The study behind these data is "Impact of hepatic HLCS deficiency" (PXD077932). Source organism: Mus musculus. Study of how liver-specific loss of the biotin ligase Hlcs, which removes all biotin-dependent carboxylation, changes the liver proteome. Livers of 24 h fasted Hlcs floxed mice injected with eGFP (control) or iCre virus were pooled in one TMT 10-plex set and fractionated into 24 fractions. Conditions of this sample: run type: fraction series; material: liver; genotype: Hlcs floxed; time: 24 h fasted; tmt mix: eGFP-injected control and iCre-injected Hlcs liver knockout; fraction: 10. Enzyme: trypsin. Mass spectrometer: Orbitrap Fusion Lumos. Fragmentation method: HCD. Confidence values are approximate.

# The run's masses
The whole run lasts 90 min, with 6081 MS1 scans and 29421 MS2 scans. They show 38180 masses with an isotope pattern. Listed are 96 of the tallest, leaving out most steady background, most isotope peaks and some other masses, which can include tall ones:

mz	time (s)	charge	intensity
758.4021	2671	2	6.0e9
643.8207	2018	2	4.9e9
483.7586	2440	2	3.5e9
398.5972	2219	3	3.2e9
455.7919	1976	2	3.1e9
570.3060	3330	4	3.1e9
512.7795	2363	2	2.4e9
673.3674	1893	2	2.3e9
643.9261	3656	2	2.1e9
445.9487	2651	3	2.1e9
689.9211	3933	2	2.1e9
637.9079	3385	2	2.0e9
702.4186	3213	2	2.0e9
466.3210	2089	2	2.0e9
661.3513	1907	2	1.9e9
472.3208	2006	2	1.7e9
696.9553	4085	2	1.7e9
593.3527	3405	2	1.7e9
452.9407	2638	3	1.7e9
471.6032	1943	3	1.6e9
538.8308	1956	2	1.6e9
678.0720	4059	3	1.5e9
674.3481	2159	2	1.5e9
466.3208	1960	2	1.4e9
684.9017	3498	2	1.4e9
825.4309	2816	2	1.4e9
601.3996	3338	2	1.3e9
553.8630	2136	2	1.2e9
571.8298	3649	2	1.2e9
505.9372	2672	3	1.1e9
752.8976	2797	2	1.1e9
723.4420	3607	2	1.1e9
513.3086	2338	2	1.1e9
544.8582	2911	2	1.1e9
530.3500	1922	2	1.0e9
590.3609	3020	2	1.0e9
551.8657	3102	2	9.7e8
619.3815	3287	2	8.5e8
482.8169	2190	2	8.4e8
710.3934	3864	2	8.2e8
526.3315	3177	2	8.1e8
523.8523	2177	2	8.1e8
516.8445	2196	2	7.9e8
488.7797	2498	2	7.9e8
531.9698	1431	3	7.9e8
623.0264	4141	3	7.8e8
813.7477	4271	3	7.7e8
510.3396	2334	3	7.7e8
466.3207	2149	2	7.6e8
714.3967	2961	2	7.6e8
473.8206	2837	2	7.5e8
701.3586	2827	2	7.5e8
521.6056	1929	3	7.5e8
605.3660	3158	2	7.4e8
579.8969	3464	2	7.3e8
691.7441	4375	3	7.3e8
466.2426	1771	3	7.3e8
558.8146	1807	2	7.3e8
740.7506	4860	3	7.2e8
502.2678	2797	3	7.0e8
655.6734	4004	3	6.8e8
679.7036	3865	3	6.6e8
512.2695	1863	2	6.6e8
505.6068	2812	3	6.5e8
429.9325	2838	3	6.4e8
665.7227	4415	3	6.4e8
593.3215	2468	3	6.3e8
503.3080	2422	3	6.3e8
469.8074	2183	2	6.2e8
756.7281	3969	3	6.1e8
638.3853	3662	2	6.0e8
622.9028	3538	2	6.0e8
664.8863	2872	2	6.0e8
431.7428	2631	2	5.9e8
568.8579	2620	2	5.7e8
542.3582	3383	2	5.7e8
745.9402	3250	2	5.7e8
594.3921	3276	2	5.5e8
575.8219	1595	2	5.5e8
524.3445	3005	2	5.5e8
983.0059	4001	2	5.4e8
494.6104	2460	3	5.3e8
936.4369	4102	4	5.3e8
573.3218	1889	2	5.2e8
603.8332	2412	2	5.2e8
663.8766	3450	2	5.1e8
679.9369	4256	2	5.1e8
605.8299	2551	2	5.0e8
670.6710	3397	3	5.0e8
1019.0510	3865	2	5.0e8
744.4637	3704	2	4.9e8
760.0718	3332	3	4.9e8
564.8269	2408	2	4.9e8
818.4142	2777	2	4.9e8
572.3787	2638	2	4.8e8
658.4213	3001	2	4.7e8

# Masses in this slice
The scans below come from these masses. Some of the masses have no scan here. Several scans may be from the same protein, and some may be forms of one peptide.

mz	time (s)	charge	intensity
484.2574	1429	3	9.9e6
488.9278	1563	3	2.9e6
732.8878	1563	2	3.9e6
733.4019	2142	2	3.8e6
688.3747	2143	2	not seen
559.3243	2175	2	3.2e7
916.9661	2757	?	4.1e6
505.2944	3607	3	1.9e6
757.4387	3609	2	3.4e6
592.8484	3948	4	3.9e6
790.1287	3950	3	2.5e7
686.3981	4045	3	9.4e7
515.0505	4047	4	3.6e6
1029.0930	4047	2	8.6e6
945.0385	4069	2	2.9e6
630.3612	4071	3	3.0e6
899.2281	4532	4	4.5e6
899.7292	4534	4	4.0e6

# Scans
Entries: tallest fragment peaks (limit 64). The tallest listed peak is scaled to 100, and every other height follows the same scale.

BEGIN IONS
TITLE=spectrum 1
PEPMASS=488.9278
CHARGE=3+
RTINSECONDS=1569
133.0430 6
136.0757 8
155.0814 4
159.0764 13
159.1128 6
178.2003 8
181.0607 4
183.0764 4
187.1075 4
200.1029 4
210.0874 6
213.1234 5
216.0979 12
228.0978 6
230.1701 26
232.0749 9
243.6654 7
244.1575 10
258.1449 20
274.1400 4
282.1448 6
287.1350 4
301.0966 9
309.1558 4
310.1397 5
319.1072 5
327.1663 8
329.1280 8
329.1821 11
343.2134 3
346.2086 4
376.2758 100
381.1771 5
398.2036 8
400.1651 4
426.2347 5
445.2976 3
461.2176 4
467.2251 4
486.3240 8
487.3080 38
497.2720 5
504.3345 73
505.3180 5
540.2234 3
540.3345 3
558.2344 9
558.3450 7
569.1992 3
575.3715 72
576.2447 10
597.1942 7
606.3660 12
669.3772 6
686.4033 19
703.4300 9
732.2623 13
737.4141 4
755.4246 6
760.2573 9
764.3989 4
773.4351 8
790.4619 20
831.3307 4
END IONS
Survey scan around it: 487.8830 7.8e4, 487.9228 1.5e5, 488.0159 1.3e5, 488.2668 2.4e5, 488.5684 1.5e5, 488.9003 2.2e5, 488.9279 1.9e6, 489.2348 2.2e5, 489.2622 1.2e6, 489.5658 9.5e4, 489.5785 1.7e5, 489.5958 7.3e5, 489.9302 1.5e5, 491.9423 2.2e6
Assignment: TGVAC[+57.0215]SVSQAQK[+229.1629]
ID confidence: 0.99
Other possibilities: nothing close
Protein: Large ribosomal subunit protein uL6 (Rpl9, P51410)
Fragment ions: y1 (376.2758), y2 (504.3345), y3 (575.3715), y2-NH3 (487.3080), tag ion (230.1701), b3 (258.1449), y5 (790.4619), y4-NH3 (686.4033), b2 (159.0764), int(SQ) (216.0979), b4 (329.1821), y2-NH3++ (244.1575), b6 (576.2447), int(AC[+57.0215]S-H2O) (301.0966), y4 (703.4300), b6-H2O (558.2344), int(AC[+57.0215]) (232.0749), y5-NH3 (773.4351), y2-H2O (486.3240), y3-NH3 (558.3450), int(SV-CO) (159.1128), imm(C(cam)) (133.0430), int(AC[+57.0215]S) (319.1072), int(SV) (187.1075), int(SQA) (287.1350), int(QA) (200.1029), int(SVS) (274.1400)

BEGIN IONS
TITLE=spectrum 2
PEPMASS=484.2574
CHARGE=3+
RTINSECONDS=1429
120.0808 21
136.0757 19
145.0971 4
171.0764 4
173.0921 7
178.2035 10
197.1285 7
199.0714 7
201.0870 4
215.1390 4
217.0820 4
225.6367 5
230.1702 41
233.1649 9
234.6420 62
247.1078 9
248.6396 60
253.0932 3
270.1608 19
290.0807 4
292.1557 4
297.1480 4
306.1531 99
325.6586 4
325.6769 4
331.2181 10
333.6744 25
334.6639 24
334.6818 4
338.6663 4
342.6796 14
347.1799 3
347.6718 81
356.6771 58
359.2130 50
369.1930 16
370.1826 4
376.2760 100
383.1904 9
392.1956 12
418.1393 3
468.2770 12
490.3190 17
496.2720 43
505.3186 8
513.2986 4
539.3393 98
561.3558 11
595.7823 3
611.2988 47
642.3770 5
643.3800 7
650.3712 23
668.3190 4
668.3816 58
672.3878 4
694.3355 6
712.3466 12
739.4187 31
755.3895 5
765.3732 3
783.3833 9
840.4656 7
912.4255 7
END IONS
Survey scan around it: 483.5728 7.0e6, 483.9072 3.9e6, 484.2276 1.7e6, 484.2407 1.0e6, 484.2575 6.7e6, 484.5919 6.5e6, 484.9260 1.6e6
Assignment: [+229.1629]-EHDTAEYK[+229.1629]
ID confidence: 0.99
Other possibilities: nothing close
Protein: Tyrosine-protein phosphatase non-receptor type 6 (Ptpn6, P29351)
Fragment ions: y1 (376.2760), b3++ (306.1531), y2 (539.3393), b4-H2O++ (347.6718), b2++ (248.6396), b4++ (356.6771), y3 (668.3816), b1 (359.2130), b3 (611.2988), b2 (496.2720), tag ion (230.1702), y4 (739.4187), y3-H2O (650.3712), imm(Y) (136.0757), b5++ (392.1956), b4 (712.3466), a2 (468.2770), a1 (331.2181), b5 (783.3833), b5-H2O++ (383.1904), y5 (840.4656), int(TA) (173.0921), b6 (912.4255), int(DT-H2O) (199.0714), b4-H2O (694.3355), a5 (755.3895), int(AE) (201.0870), int(TA-CO) (145.0971), int(DT) (217.0820), b3-H2O++ (297.1480), int(HD) (253.0932), b5-H2O (765.3732)

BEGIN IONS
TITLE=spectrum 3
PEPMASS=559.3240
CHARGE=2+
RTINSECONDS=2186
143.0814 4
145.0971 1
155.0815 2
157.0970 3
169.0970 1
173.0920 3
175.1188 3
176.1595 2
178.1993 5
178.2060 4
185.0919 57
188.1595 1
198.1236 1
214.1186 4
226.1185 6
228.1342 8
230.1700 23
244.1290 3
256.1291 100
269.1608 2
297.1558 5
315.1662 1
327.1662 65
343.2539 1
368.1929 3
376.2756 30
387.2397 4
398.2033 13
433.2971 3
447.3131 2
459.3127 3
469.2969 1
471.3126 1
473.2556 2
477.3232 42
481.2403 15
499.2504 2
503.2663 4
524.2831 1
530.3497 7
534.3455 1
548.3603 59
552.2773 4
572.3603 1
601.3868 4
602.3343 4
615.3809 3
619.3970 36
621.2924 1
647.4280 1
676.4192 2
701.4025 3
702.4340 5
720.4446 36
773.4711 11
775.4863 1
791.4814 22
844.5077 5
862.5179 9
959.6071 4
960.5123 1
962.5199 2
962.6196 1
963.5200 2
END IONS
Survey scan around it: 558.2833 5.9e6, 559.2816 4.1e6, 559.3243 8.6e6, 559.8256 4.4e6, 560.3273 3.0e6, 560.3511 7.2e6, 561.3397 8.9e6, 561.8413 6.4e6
Assignment: [+42.0106]-AAAAATAATK[+229.1629]
ID confidence: 0.99
Other possibilities: nothing close
Protein: Very-long-chain (3R)-3-hydroxyacyl-CoA dehydratase 2 (Hacd2, Q9D3B1)
Fragment ions: b3 (256.1291), b4 (327.1662), y3 (548.3603), b2 (185.0919), y2 (477.3232), y5 (720.4446), y4 (619.3970), y1 (376.2756), tag ion (230.1700), y6 (791.4814), b6-H2O (481.2403), b5 (398.2033), y6-H2O (773.4711), y7 (862.5179), a3 (228.1342), y3-H2O (530.3497), int(AAT-H2O) (226.1185), y5-H2O (702.4340), y7-H2O (844.5077), b7-H2O (552.2773), int(AAA) (214.1186), y4-H2O (601.3868), int(AA) (143.0814), y6-H2O++ (387.2397), int(AT) (173.0920), y2-H2O (459.3127), a2 (157.0970), int(AAT) (244.1290), b6 (499.2504), int(AT-H2O) (155.0815), int(AAAT) (315.1662), int(AT-CO) (145.0971)
Likely co-fragmented peptide: [+229.1629]-GTDVVLER (2+), giving y1 (175.1188), b3 (503.2663), b4 (602.3343), y5 (615.3809), b5 (701.4025)

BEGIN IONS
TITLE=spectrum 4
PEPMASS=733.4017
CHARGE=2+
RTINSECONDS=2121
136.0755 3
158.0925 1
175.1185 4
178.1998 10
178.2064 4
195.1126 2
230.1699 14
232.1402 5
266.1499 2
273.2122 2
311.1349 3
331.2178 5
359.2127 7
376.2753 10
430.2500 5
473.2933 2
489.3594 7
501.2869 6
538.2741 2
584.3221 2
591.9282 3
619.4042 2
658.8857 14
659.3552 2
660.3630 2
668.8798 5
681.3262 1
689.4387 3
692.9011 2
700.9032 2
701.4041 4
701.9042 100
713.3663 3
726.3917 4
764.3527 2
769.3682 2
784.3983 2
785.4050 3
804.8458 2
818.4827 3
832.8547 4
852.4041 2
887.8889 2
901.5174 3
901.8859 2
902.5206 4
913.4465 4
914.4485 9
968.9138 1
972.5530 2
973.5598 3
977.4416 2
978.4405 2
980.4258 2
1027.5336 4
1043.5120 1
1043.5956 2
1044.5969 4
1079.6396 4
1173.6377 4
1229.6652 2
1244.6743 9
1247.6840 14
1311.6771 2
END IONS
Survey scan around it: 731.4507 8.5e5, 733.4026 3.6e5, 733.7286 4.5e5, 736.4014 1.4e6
Assignment: [+229.1629]-EAAM[+15.9949]EAEIK[+229.1629]
ID confidence: 0.90
Other possibilities: nothing close
Protein: Transcription elongation regulator 1 (Tcerg1, Q8CGF7)
Fragment ions: tag ion (230.1699), y1 (376.2753), y2 (489.3594), b1 (359.2127), b3 (501.2869), a1 (331.2178), b2 (430.2500), b7-CH4SO (913.4465), prec-CH4SO++ (701.4041), b5-CH4SO (713.3663), y6-CH4SO (901.5174), y4 (689.4387), y5 (818.4827), b7 iso1 (978.4405), b6-CH4SO (784.3983), a3 (473.2933), b7 (977.4416), y8-CH4SO (1043.5956), b4-CH4SO (584.3221), y7-CH4SO (972.5530)

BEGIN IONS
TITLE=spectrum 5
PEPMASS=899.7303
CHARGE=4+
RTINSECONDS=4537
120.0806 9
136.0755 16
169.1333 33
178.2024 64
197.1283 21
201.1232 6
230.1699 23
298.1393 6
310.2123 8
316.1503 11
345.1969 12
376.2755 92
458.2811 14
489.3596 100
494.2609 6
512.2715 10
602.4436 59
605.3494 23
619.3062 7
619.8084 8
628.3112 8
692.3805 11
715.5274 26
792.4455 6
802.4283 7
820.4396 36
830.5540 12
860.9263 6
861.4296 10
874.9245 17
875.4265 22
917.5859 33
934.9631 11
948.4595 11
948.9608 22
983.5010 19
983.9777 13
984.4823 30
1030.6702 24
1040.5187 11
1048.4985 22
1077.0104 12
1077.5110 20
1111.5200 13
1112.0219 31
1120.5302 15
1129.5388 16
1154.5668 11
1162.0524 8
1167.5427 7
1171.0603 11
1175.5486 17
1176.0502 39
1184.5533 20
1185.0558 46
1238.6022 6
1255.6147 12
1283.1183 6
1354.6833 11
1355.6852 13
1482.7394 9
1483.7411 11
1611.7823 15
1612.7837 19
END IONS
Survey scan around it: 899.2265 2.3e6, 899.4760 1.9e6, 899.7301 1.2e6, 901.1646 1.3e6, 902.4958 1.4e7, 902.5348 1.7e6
Assignment: [+229.1629]-DIFSQYGNTVQEHFAEGSQPVLSDLLLK[+229.1629] as its M+2 isotope
ID confidence: 0.99
Other possibilities: nothing close
Protein: UDP-glucuronosyltransferase 3A1 (Ugt3a1, Q3UP75)
Fragment ions: y2 (489.3596), y1 (376.2755), y3 (602.4436), b19++ iso1 (1185.0558), b19-NH3++ (1176.0502), b5 (820.4396), y6 (917.5859), int(PV-CO) (169.1333), b18-NH3++ (1112.0219), b15++ iso1 (984.4823), y4 (715.5274), y7 (1030.6702), tag ion (230.1699), b3 (605.3494), b13++ iso1 (875.4265), b16++ (1048.4985), b14++ iso1 (948.9608), int(PV) (197.1283), b17++ iso1 (1077.5110), b19++ (1184.5533), b12 iso1 (1612.7837), b6 (983.5010), b13++ (874.9245), b19-H2O++ (1175.5486), imm(Y) (136.0755), b18++ (1120.5302), b12 (1611.7823), b2 (458.2811), b18-H2O++ (1111.5200), b15++ (983.9777), b10 iso1 (1355.6852), y5 (830.5540), b17++ (1077.0104), b1 (345.1969), b9 (1255.6147), b4 (692.3805), b14++ (948.4595), b8 (1154.5668), b11 iso1 (1483.7411), b10 (1354.6833), b7 (1040.5187), int(LSD) (316.1503), int(PVLSD) (512.2715), b11 (1482.7394), imm(F) (120.0806), int(PVL) (310.2123), b5-H2O (802.4283), int(LSD-H2O) (298.1393), a5 (792.4455), int(TV) (201.1232)

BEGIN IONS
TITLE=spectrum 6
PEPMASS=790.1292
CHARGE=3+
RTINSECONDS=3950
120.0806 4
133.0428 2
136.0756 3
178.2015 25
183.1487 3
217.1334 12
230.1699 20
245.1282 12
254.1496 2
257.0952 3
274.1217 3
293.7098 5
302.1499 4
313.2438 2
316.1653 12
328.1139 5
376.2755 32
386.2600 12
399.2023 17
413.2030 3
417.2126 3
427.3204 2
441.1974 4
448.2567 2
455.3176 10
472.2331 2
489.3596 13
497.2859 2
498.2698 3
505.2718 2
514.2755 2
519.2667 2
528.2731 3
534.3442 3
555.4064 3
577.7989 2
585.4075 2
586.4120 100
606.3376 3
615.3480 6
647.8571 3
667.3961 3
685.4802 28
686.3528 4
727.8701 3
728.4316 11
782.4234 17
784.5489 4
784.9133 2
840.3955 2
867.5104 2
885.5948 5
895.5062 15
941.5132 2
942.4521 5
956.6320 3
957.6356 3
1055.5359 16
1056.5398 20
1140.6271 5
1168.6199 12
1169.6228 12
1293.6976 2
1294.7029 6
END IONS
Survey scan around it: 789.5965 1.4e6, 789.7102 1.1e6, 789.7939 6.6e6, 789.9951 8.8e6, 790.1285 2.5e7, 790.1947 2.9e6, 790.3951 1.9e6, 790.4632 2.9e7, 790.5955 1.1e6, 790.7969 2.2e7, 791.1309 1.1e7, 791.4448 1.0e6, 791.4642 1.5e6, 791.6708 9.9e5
Assignment: IC[+57.0215]PK[+229.1629]PDDLPFATVVPLK[+229.1629]
ID confidence: 0.99
Other possibilities: nothing close
Protein: Beta-2-glycoprotein 1 (Apoh, Q01339)
Fragment ions: y3 (586.4120), y1 (376.2755), y4 (685.4802), b7 iso1 (1056.5398), tag ion (230.1699), int(PK[+229.1629]PDD) (782.4234), b7 (1055.5359), int(PK[+229.1629]PDDL) (895.5062), y2 (489.3596), int(PF-CO) (217.1334), b8 iso1 (1169.6228), int(PF) (245.1282), b8 (1168.6199), int(PFA) (316.1653), b4 (728.4316), int(PK[+229.1629]) (455.3176), int(C[+57.0215]PK[+229.1629]) (615.3480), y6 (885.5948), y3++ (293.7098), int(PDD) (328.1139), a8 (1140.6271), int(PDDL) (441.1974), imm(F) (120.0806), y5 (784.5489), b7++ (528.2731), int(PK[+229.1629]PD) (667.3961), y7 iso1 (957.6356), b2 (274.1217), int(PFAT) (417.2126), y7 (956.6320), b7-H2O++ (519.2667), imm(C(cam)) (133.0428), int(PK[+229.1629]-CO) (427.3204)

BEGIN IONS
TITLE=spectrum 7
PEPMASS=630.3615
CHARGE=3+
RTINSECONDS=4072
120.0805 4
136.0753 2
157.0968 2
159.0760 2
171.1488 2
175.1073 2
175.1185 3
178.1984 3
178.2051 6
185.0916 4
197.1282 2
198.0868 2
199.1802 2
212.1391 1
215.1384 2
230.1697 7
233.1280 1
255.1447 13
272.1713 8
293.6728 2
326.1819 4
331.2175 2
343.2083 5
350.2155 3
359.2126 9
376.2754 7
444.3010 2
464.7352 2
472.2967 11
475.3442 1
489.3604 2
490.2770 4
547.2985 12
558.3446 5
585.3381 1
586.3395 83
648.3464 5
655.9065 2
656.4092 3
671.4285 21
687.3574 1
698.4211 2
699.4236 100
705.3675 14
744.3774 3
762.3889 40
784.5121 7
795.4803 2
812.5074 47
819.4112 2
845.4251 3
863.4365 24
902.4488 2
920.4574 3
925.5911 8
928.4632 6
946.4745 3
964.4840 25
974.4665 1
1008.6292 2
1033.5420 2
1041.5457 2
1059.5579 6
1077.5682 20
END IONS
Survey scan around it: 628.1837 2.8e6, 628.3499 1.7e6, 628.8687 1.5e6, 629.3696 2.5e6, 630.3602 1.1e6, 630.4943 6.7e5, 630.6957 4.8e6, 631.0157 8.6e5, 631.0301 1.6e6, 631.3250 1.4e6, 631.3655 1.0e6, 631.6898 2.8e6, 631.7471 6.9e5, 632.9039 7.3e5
Assignment: [+229.1629]-ELNLILTTGGTGFAPR
ID confidence: 0.99
Other possibilities: nothing close
Protein: Gephyrin (Gphn, Q8BUV3)
Fragment ions: b4 (699.4236), b3 (586.3395), b5 (812.5074), y8 (762.3889), y10 (964.4840), y9 (863.4365), a4 (671.4285), y11 (1077.5682), y7 (705.3675), y2-NH3 (255.1447), y5 (547.2985), b2 (472.2967), b1 (359.2126), b6 (925.5911), y2 (272.1713), tag ion (230.1697), a5 (784.5121), y11-H2O (1059.5579), y3 (343.2083), a3 (558.3446), y6 (648.3464), imm(F) (120.0805), y3-NH3 (326.1819), y4 (490.2770), y1 (175.1185), y9-H2O (845.4251), y10-H2O (946.4745), y8-H2O (744.3774), int(TG) (159.0760), b7-H2O (1008.6292), b5-NH3 (795.4803), int(LT-H2O) (197.1282), int(LT) (215.1384), a2 (444.3010), a1 (331.2175), y7-H2O (687.3574)

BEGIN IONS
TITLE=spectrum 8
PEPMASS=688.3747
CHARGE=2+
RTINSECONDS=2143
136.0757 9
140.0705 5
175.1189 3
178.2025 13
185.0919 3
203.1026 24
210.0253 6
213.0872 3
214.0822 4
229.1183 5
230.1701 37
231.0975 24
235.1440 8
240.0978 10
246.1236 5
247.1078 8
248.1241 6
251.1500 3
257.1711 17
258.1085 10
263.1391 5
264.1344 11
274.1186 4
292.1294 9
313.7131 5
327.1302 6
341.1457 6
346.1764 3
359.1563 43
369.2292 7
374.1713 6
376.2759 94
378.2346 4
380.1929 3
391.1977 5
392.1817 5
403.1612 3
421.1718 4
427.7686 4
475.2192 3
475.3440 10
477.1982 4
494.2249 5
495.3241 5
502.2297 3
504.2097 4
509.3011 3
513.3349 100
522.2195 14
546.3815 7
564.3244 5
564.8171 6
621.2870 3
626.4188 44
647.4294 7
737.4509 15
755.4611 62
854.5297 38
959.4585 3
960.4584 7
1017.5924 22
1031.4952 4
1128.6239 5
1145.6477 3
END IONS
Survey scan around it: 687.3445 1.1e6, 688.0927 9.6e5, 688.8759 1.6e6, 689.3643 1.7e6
Assignment: TEQYVELHK[+229.1629]
ID confidence: 0.99
Other possibilities: nothing close
Protein: Gephyrin (Gphn, Q8BUV3)
Fragment ions: y2 (513.3349), y1 (376.2759), y4 (755.4611), y3 (626.4188), b3 (359.1563), y5 (854.5297), tag ion (230.1701), b2 (231.0975), a2 (203.1026), y6 (1017.5924), y4-H2O (737.4509), b4 (522.2195), int(QY-CO) (264.1344), int(EQ-H2O) (240.0978), int(EQ) (258.1085), int(QY) (292.1294), imm(Y) (136.0757), int(YV-CO) (235.1440), y4-H2O++ (369.2292), y7-NH3++ (564.8171), b3-H2O (341.1457), int(YVE-H2O) (374.1713), int(YV) (263.1391), y7-NH3 (1128.6239), y2-H2O (495.3241), a4 (494.2249), y7-H2O++ (564.3244), int(YVE) (392.1817), int(QYV) (391.1977), int(VE) (229.1183), b4-H2O (504.2097), y4++ (378.2346), y5++ (427.7686), int(EQY) (421.1718), int(ELH) (380.1929), y7 (1145.6477), int(EQY-H2O) (403.1612), y6++ (509.3011), int(LH) (251.1500), b5 (621.2870), b2-H2O (213.0872)

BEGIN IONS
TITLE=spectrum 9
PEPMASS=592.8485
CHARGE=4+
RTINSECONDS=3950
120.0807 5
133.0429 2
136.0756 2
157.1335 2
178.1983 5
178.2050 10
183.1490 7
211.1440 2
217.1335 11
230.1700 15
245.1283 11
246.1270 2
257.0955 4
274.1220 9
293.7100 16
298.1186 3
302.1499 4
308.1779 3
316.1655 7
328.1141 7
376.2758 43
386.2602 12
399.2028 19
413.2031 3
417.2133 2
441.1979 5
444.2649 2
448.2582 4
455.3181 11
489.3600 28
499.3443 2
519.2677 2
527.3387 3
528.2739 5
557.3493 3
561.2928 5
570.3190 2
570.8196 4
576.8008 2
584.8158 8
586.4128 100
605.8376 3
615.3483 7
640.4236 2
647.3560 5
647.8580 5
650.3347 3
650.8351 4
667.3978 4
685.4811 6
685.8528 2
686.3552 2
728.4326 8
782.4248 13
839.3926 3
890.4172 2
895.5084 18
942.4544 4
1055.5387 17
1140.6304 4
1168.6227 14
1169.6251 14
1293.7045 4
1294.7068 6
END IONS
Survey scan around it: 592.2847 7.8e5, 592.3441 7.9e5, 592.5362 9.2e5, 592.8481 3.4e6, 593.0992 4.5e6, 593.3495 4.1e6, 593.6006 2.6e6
Same neutral mass as scan 6, in a different charge state and at about the same time. Recurring here: scan 6's b7, b7++, b8, y1, y2, y3, y3++ and y4.
Assignment: IC[+57.0215]PK[+229.1629]PDDLPFATVVPLK[+229.1629]
ID confidence: 0.99
Other possibilities: nothing close
Protein: Beta-2-glycoprotein 1 (Apoh, Q01339)
Fragment ions: y3 (586.4128), y1 (376.2758), y2 (489.3600), int(PK[+229.1629]PDDL) (895.5084), b7 (1055.5387), y3++ (293.7100), tag ion (230.1700), b8 iso1 (1169.6251), b8 (1168.6227), int(PK[+229.1629]PDD) (782.4248), int(PF-CO) (217.1335), int(PK[+229.1629]) (455.3181), int(PF) (245.1283), b2 (274.1220), b4 (728.4326), b8++ (584.8158), int(LP-CO) (183.1490), int(C[+57.0215]PK[+229.1629]) (615.3483), int(PDD) (328.1141), int(PFA) (316.1655), y4 (685.4811), b7++ (528.2739), imm(F) (120.0807), int(PDDL) (441.1979), a8 (1140.6304), int(PK[+229.1629]PD) (667.3978), a2 (246.1270), b7-H2O++ (519.2677), int(LP) (211.1440), int(PFAT) (417.2133), imm(C(cam)) (133.0429)

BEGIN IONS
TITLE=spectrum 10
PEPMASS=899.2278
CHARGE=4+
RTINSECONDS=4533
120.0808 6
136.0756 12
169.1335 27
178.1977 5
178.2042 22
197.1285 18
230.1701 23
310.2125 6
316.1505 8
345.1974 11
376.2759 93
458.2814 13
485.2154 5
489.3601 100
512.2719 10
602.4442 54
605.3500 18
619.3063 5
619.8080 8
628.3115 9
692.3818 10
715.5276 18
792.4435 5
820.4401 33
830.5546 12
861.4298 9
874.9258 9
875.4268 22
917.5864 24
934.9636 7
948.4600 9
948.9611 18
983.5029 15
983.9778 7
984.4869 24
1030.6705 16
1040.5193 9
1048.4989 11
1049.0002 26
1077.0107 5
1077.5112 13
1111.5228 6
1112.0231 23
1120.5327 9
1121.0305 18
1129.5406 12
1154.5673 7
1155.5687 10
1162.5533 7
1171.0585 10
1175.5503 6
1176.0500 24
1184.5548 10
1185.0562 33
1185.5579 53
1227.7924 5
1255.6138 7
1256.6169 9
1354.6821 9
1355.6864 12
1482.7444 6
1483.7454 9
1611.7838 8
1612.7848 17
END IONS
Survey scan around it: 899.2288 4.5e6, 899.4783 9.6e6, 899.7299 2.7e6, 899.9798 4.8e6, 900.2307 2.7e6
Assignment: [+229.1629]-DIFSQYGNTVQEHFAEGSQPVLSDLLLK[+229.1629]
ID confidence: 0.99
Other possibilities: nothing close
Protein: UDP-glucuronosyltransferase 3A1 (Ugt3a1, Q3UP75)
Fragment ions: y2 (489.3601), y1 (376.2759), y3 (602.4442), b5 (820.4401), int(PV-CO) (169.1335), b16++ iso1 (1049.0002), y6 (917.5864), b19-NH3++ (1176.0500), b18-NH3++ (1112.0231), tag ion (230.1701), b14++ iso1 (948.9611), b3 (605.3500), int(PV) (197.1285), b18++ iso1 (1121.0305), y4 (715.5276), y7 (1030.6705), b6 (983.5029), b2 (458.2814), b10 iso1 (1355.6864), imm(Y) (136.0756), y5 (830.5546), b1 (345.1974), b16++ (1048.4989), b4 (692.3818), b8 iso1 (1155.5687), b19++ (1184.5548), int(PVLSD) (512.2719), b11 iso1 (1483.7454), b14++ (948.4600), b13++ (874.9258), b9 iso1 (1256.6169), b18++ (1120.5327), b10 (1354.6821), b7 (1040.5193), b12 (1611.7838), int(LSD) (316.1505), b9 (1255.6138), b8 (1154.5673), b15++ (983.9778), b18-H2O++ (1111.5228), b11 (1482.7444), b19-H2O++ (1175.5503), int(PVL) (310.2125), imm(F) (120.0808), int(EHFA) (485.2154), a5 (792.4435), b17++ (1077.0107)

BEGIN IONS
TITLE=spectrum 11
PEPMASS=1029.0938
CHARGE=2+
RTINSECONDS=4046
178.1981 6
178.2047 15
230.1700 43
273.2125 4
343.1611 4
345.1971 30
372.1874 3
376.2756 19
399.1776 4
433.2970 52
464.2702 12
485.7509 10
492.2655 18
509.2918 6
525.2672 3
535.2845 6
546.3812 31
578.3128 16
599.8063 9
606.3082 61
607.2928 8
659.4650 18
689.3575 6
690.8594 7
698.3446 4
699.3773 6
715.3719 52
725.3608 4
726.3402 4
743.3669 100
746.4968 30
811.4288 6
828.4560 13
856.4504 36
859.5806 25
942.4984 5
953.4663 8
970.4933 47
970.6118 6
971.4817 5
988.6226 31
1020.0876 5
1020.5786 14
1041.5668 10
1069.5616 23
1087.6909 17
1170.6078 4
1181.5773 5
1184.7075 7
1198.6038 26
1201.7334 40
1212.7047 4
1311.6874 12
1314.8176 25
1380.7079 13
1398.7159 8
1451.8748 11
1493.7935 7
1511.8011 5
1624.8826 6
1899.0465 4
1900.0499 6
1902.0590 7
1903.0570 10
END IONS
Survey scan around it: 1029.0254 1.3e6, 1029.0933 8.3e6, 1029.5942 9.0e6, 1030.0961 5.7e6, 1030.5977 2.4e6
Assignment: [+229.1629]-DFNHINVELSLLGK[+229.1629]
ID confidence: 0.99
Other possibilities: nothing close
Protein: Large ribosomal subunit protein uL6 (Rpl9, P51410)
Fragment ions: b4 (743.3669), b3 (606.3082), y2 (433.2970), a4 (715.3719), b6 (970.4933), tag ion (230.1700), y9 (1201.7334), b5 (856.4504), y3 (546.3812), y7 (988.6226), y5 (746.4968), b1 (345.1971), b8 (1198.6038), y10 (1314.8176), y6 (859.5806), b7 (1069.5616), y1 (376.2756), y4 (659.4650), b2 (492.2655), y8 (1087.6909), a3 (578.3128), prec-NH3++ (1020.5786), b10-H2O (1380.7079), a5 (828.4560), b9 (1311.6874), a2 (464.2702), y11 (1451.8748), a7 (1041.5668), b8++ (599.8063), b10 (1398.7159), b6-NH3 (953.4663), y9-NH3 (1184.7075), b10-H2O++ (690.8594), b11-H2O (1493.7935), y7-H2O (970.6118), b7++ (535.2845), b12 (1624.8826), b11 (1511.8011), prec-H2O++ (1020.0876), a6 (942.4984), b8-NH3 (1181.5773), int(FNH) (399.1776), b4-H2O (725.3608), a8 (1170.6078), b4-NH3 (726.3402), int(NVE) (343.1611)

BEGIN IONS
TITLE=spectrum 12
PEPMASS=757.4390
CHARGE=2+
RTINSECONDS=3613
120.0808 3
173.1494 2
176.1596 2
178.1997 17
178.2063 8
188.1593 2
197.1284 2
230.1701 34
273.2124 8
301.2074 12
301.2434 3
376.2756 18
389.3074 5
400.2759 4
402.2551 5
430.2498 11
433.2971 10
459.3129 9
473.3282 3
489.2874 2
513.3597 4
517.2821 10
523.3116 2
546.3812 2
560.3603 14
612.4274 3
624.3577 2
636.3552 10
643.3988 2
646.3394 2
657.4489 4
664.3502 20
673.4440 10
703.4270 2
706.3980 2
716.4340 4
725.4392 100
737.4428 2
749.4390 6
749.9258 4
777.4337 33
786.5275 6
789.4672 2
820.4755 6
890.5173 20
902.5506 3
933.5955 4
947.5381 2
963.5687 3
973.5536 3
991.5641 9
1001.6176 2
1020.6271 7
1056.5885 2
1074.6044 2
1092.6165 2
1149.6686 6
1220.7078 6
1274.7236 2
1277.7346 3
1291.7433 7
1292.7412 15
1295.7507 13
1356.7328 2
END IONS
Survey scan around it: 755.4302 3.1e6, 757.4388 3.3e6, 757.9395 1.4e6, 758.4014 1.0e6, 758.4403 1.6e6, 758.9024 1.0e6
Assignment: [+229.1629]-AESFLLTM[+15.9949]K[+229.1629]
ID confidence: 0.99
Other possibilities: nothing close
Protein: UDP-glucuronosyltransferase 3A1 (Ugt3a1, Q3UP75)
Fragment ions: prec-CH4SO++ (725.4392), tag ion (230.1701), b5 (777.4337), b4 (664.3502), b6 (890.5173), y1 (376.2756), y3-CH4SO (560.3603), b1 (301.2074), b2 (430.2498), b3 (517.2821), a4 (636.3552), y4-CH4SO (673.4440), y2-CH4SO (459.3129), b7 (991.5641), a1 (273.2124), y7-CH4SO (1020.6271), y5-CH4SO (786.5275), a5 (749.4390), y8-CH4SO (1149.6686), a2 (402.2551), y6-CH4SO (933.5955), a7 (963.5687), b7-H2O (973.5536), imm(F) (120.0808), b8-CH4SO (1074.6044), a3 (489.2874), b4-H2O (646.3394), y4 (737.4428), y2 (523.3116), y3 (624.3577)

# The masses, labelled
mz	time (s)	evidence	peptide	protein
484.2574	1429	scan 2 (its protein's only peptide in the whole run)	[+229.1629]-EHDTAEYK[+229.1629]	Ptpn6 (rests on one peptide)
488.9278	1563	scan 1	TGVAC[+57.0215]SVSQAQK[+229.1629]	Rpl9
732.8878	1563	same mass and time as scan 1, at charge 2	TGVAC[+57.0215]SVSQAQK[+229.1629]	Rpl9
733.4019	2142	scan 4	[+229.1629]-EAAM[+15.9949]EAEIK[+229.1629]	Tcerg1
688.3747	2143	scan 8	TEQYVELHK[+229.1629]	Gphn
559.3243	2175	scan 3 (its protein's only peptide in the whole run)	[+42.0106]-AAAAATAATK[+229.1629]	Hacd2 (rests on one peptide)
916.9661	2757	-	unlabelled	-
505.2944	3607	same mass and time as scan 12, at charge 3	[+229.1629]-AESFLLTM[+15.9949]K[+229.1629]	Ugt3a1
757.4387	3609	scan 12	[+229.1629]-AESFLLTM[+15.9949]K[+229.1629]	Ugt3a1
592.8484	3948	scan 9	IC[+57.0215]PK[+229.1629]PDDLPFATVVPLK[+229.1629]	Apoh
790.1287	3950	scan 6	IC[+57.0215]PK[+229.1629]PDDLPFATVVPLK[+229.1629]	Apoh
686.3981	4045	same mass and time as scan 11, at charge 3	[+229.1629]-DFNHINVELSLLGK[+229.1629]	Rpl9
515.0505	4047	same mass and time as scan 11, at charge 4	[+229.1629]-DFNHINVELSLLGK[+229.1629]	Rpl9
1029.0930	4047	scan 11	[+229.1629]-DFNHINVELSLLGK[+229.1629]	Rpl9
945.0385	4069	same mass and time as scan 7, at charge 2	[+229.1629]-ELNLILTTGGTGFAPR	Gphn
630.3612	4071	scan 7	[+229.1629]-ELNLILTTGGTGFAPR	Gphn
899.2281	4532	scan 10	[+229.1629]-DIFSQYGNTVQEHFAEGSQPVLSDLLLK[+229.1629]	Ugt3a1
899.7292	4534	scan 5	[+229.1629]-DIFSQYGNTVQEHFAEGSQPVLSDLLLK[+229.1629] as its M+2 isotope	Ugt3a1

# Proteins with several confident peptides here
- Scans 1 and 11: 2 peptides of Large ribosomal subunit protein uL6 (Rpl9, P51410). These scans cover residues 37-50 and 130-141 of its 192 residues.
- Scans 5, 10 and 12: 2 peptides of UDP-glucuronosyltransferase 3A1 (Ugt3a1, Q3UP75). These scans cover residues 216-243 and 417-425 of its 523 residues.
- Scans 7 and 8: 2 peptides of Gephyrin (Gphn, Q8BUV3). These scans cover residues 78-93 and 749-757 of its 769 residues.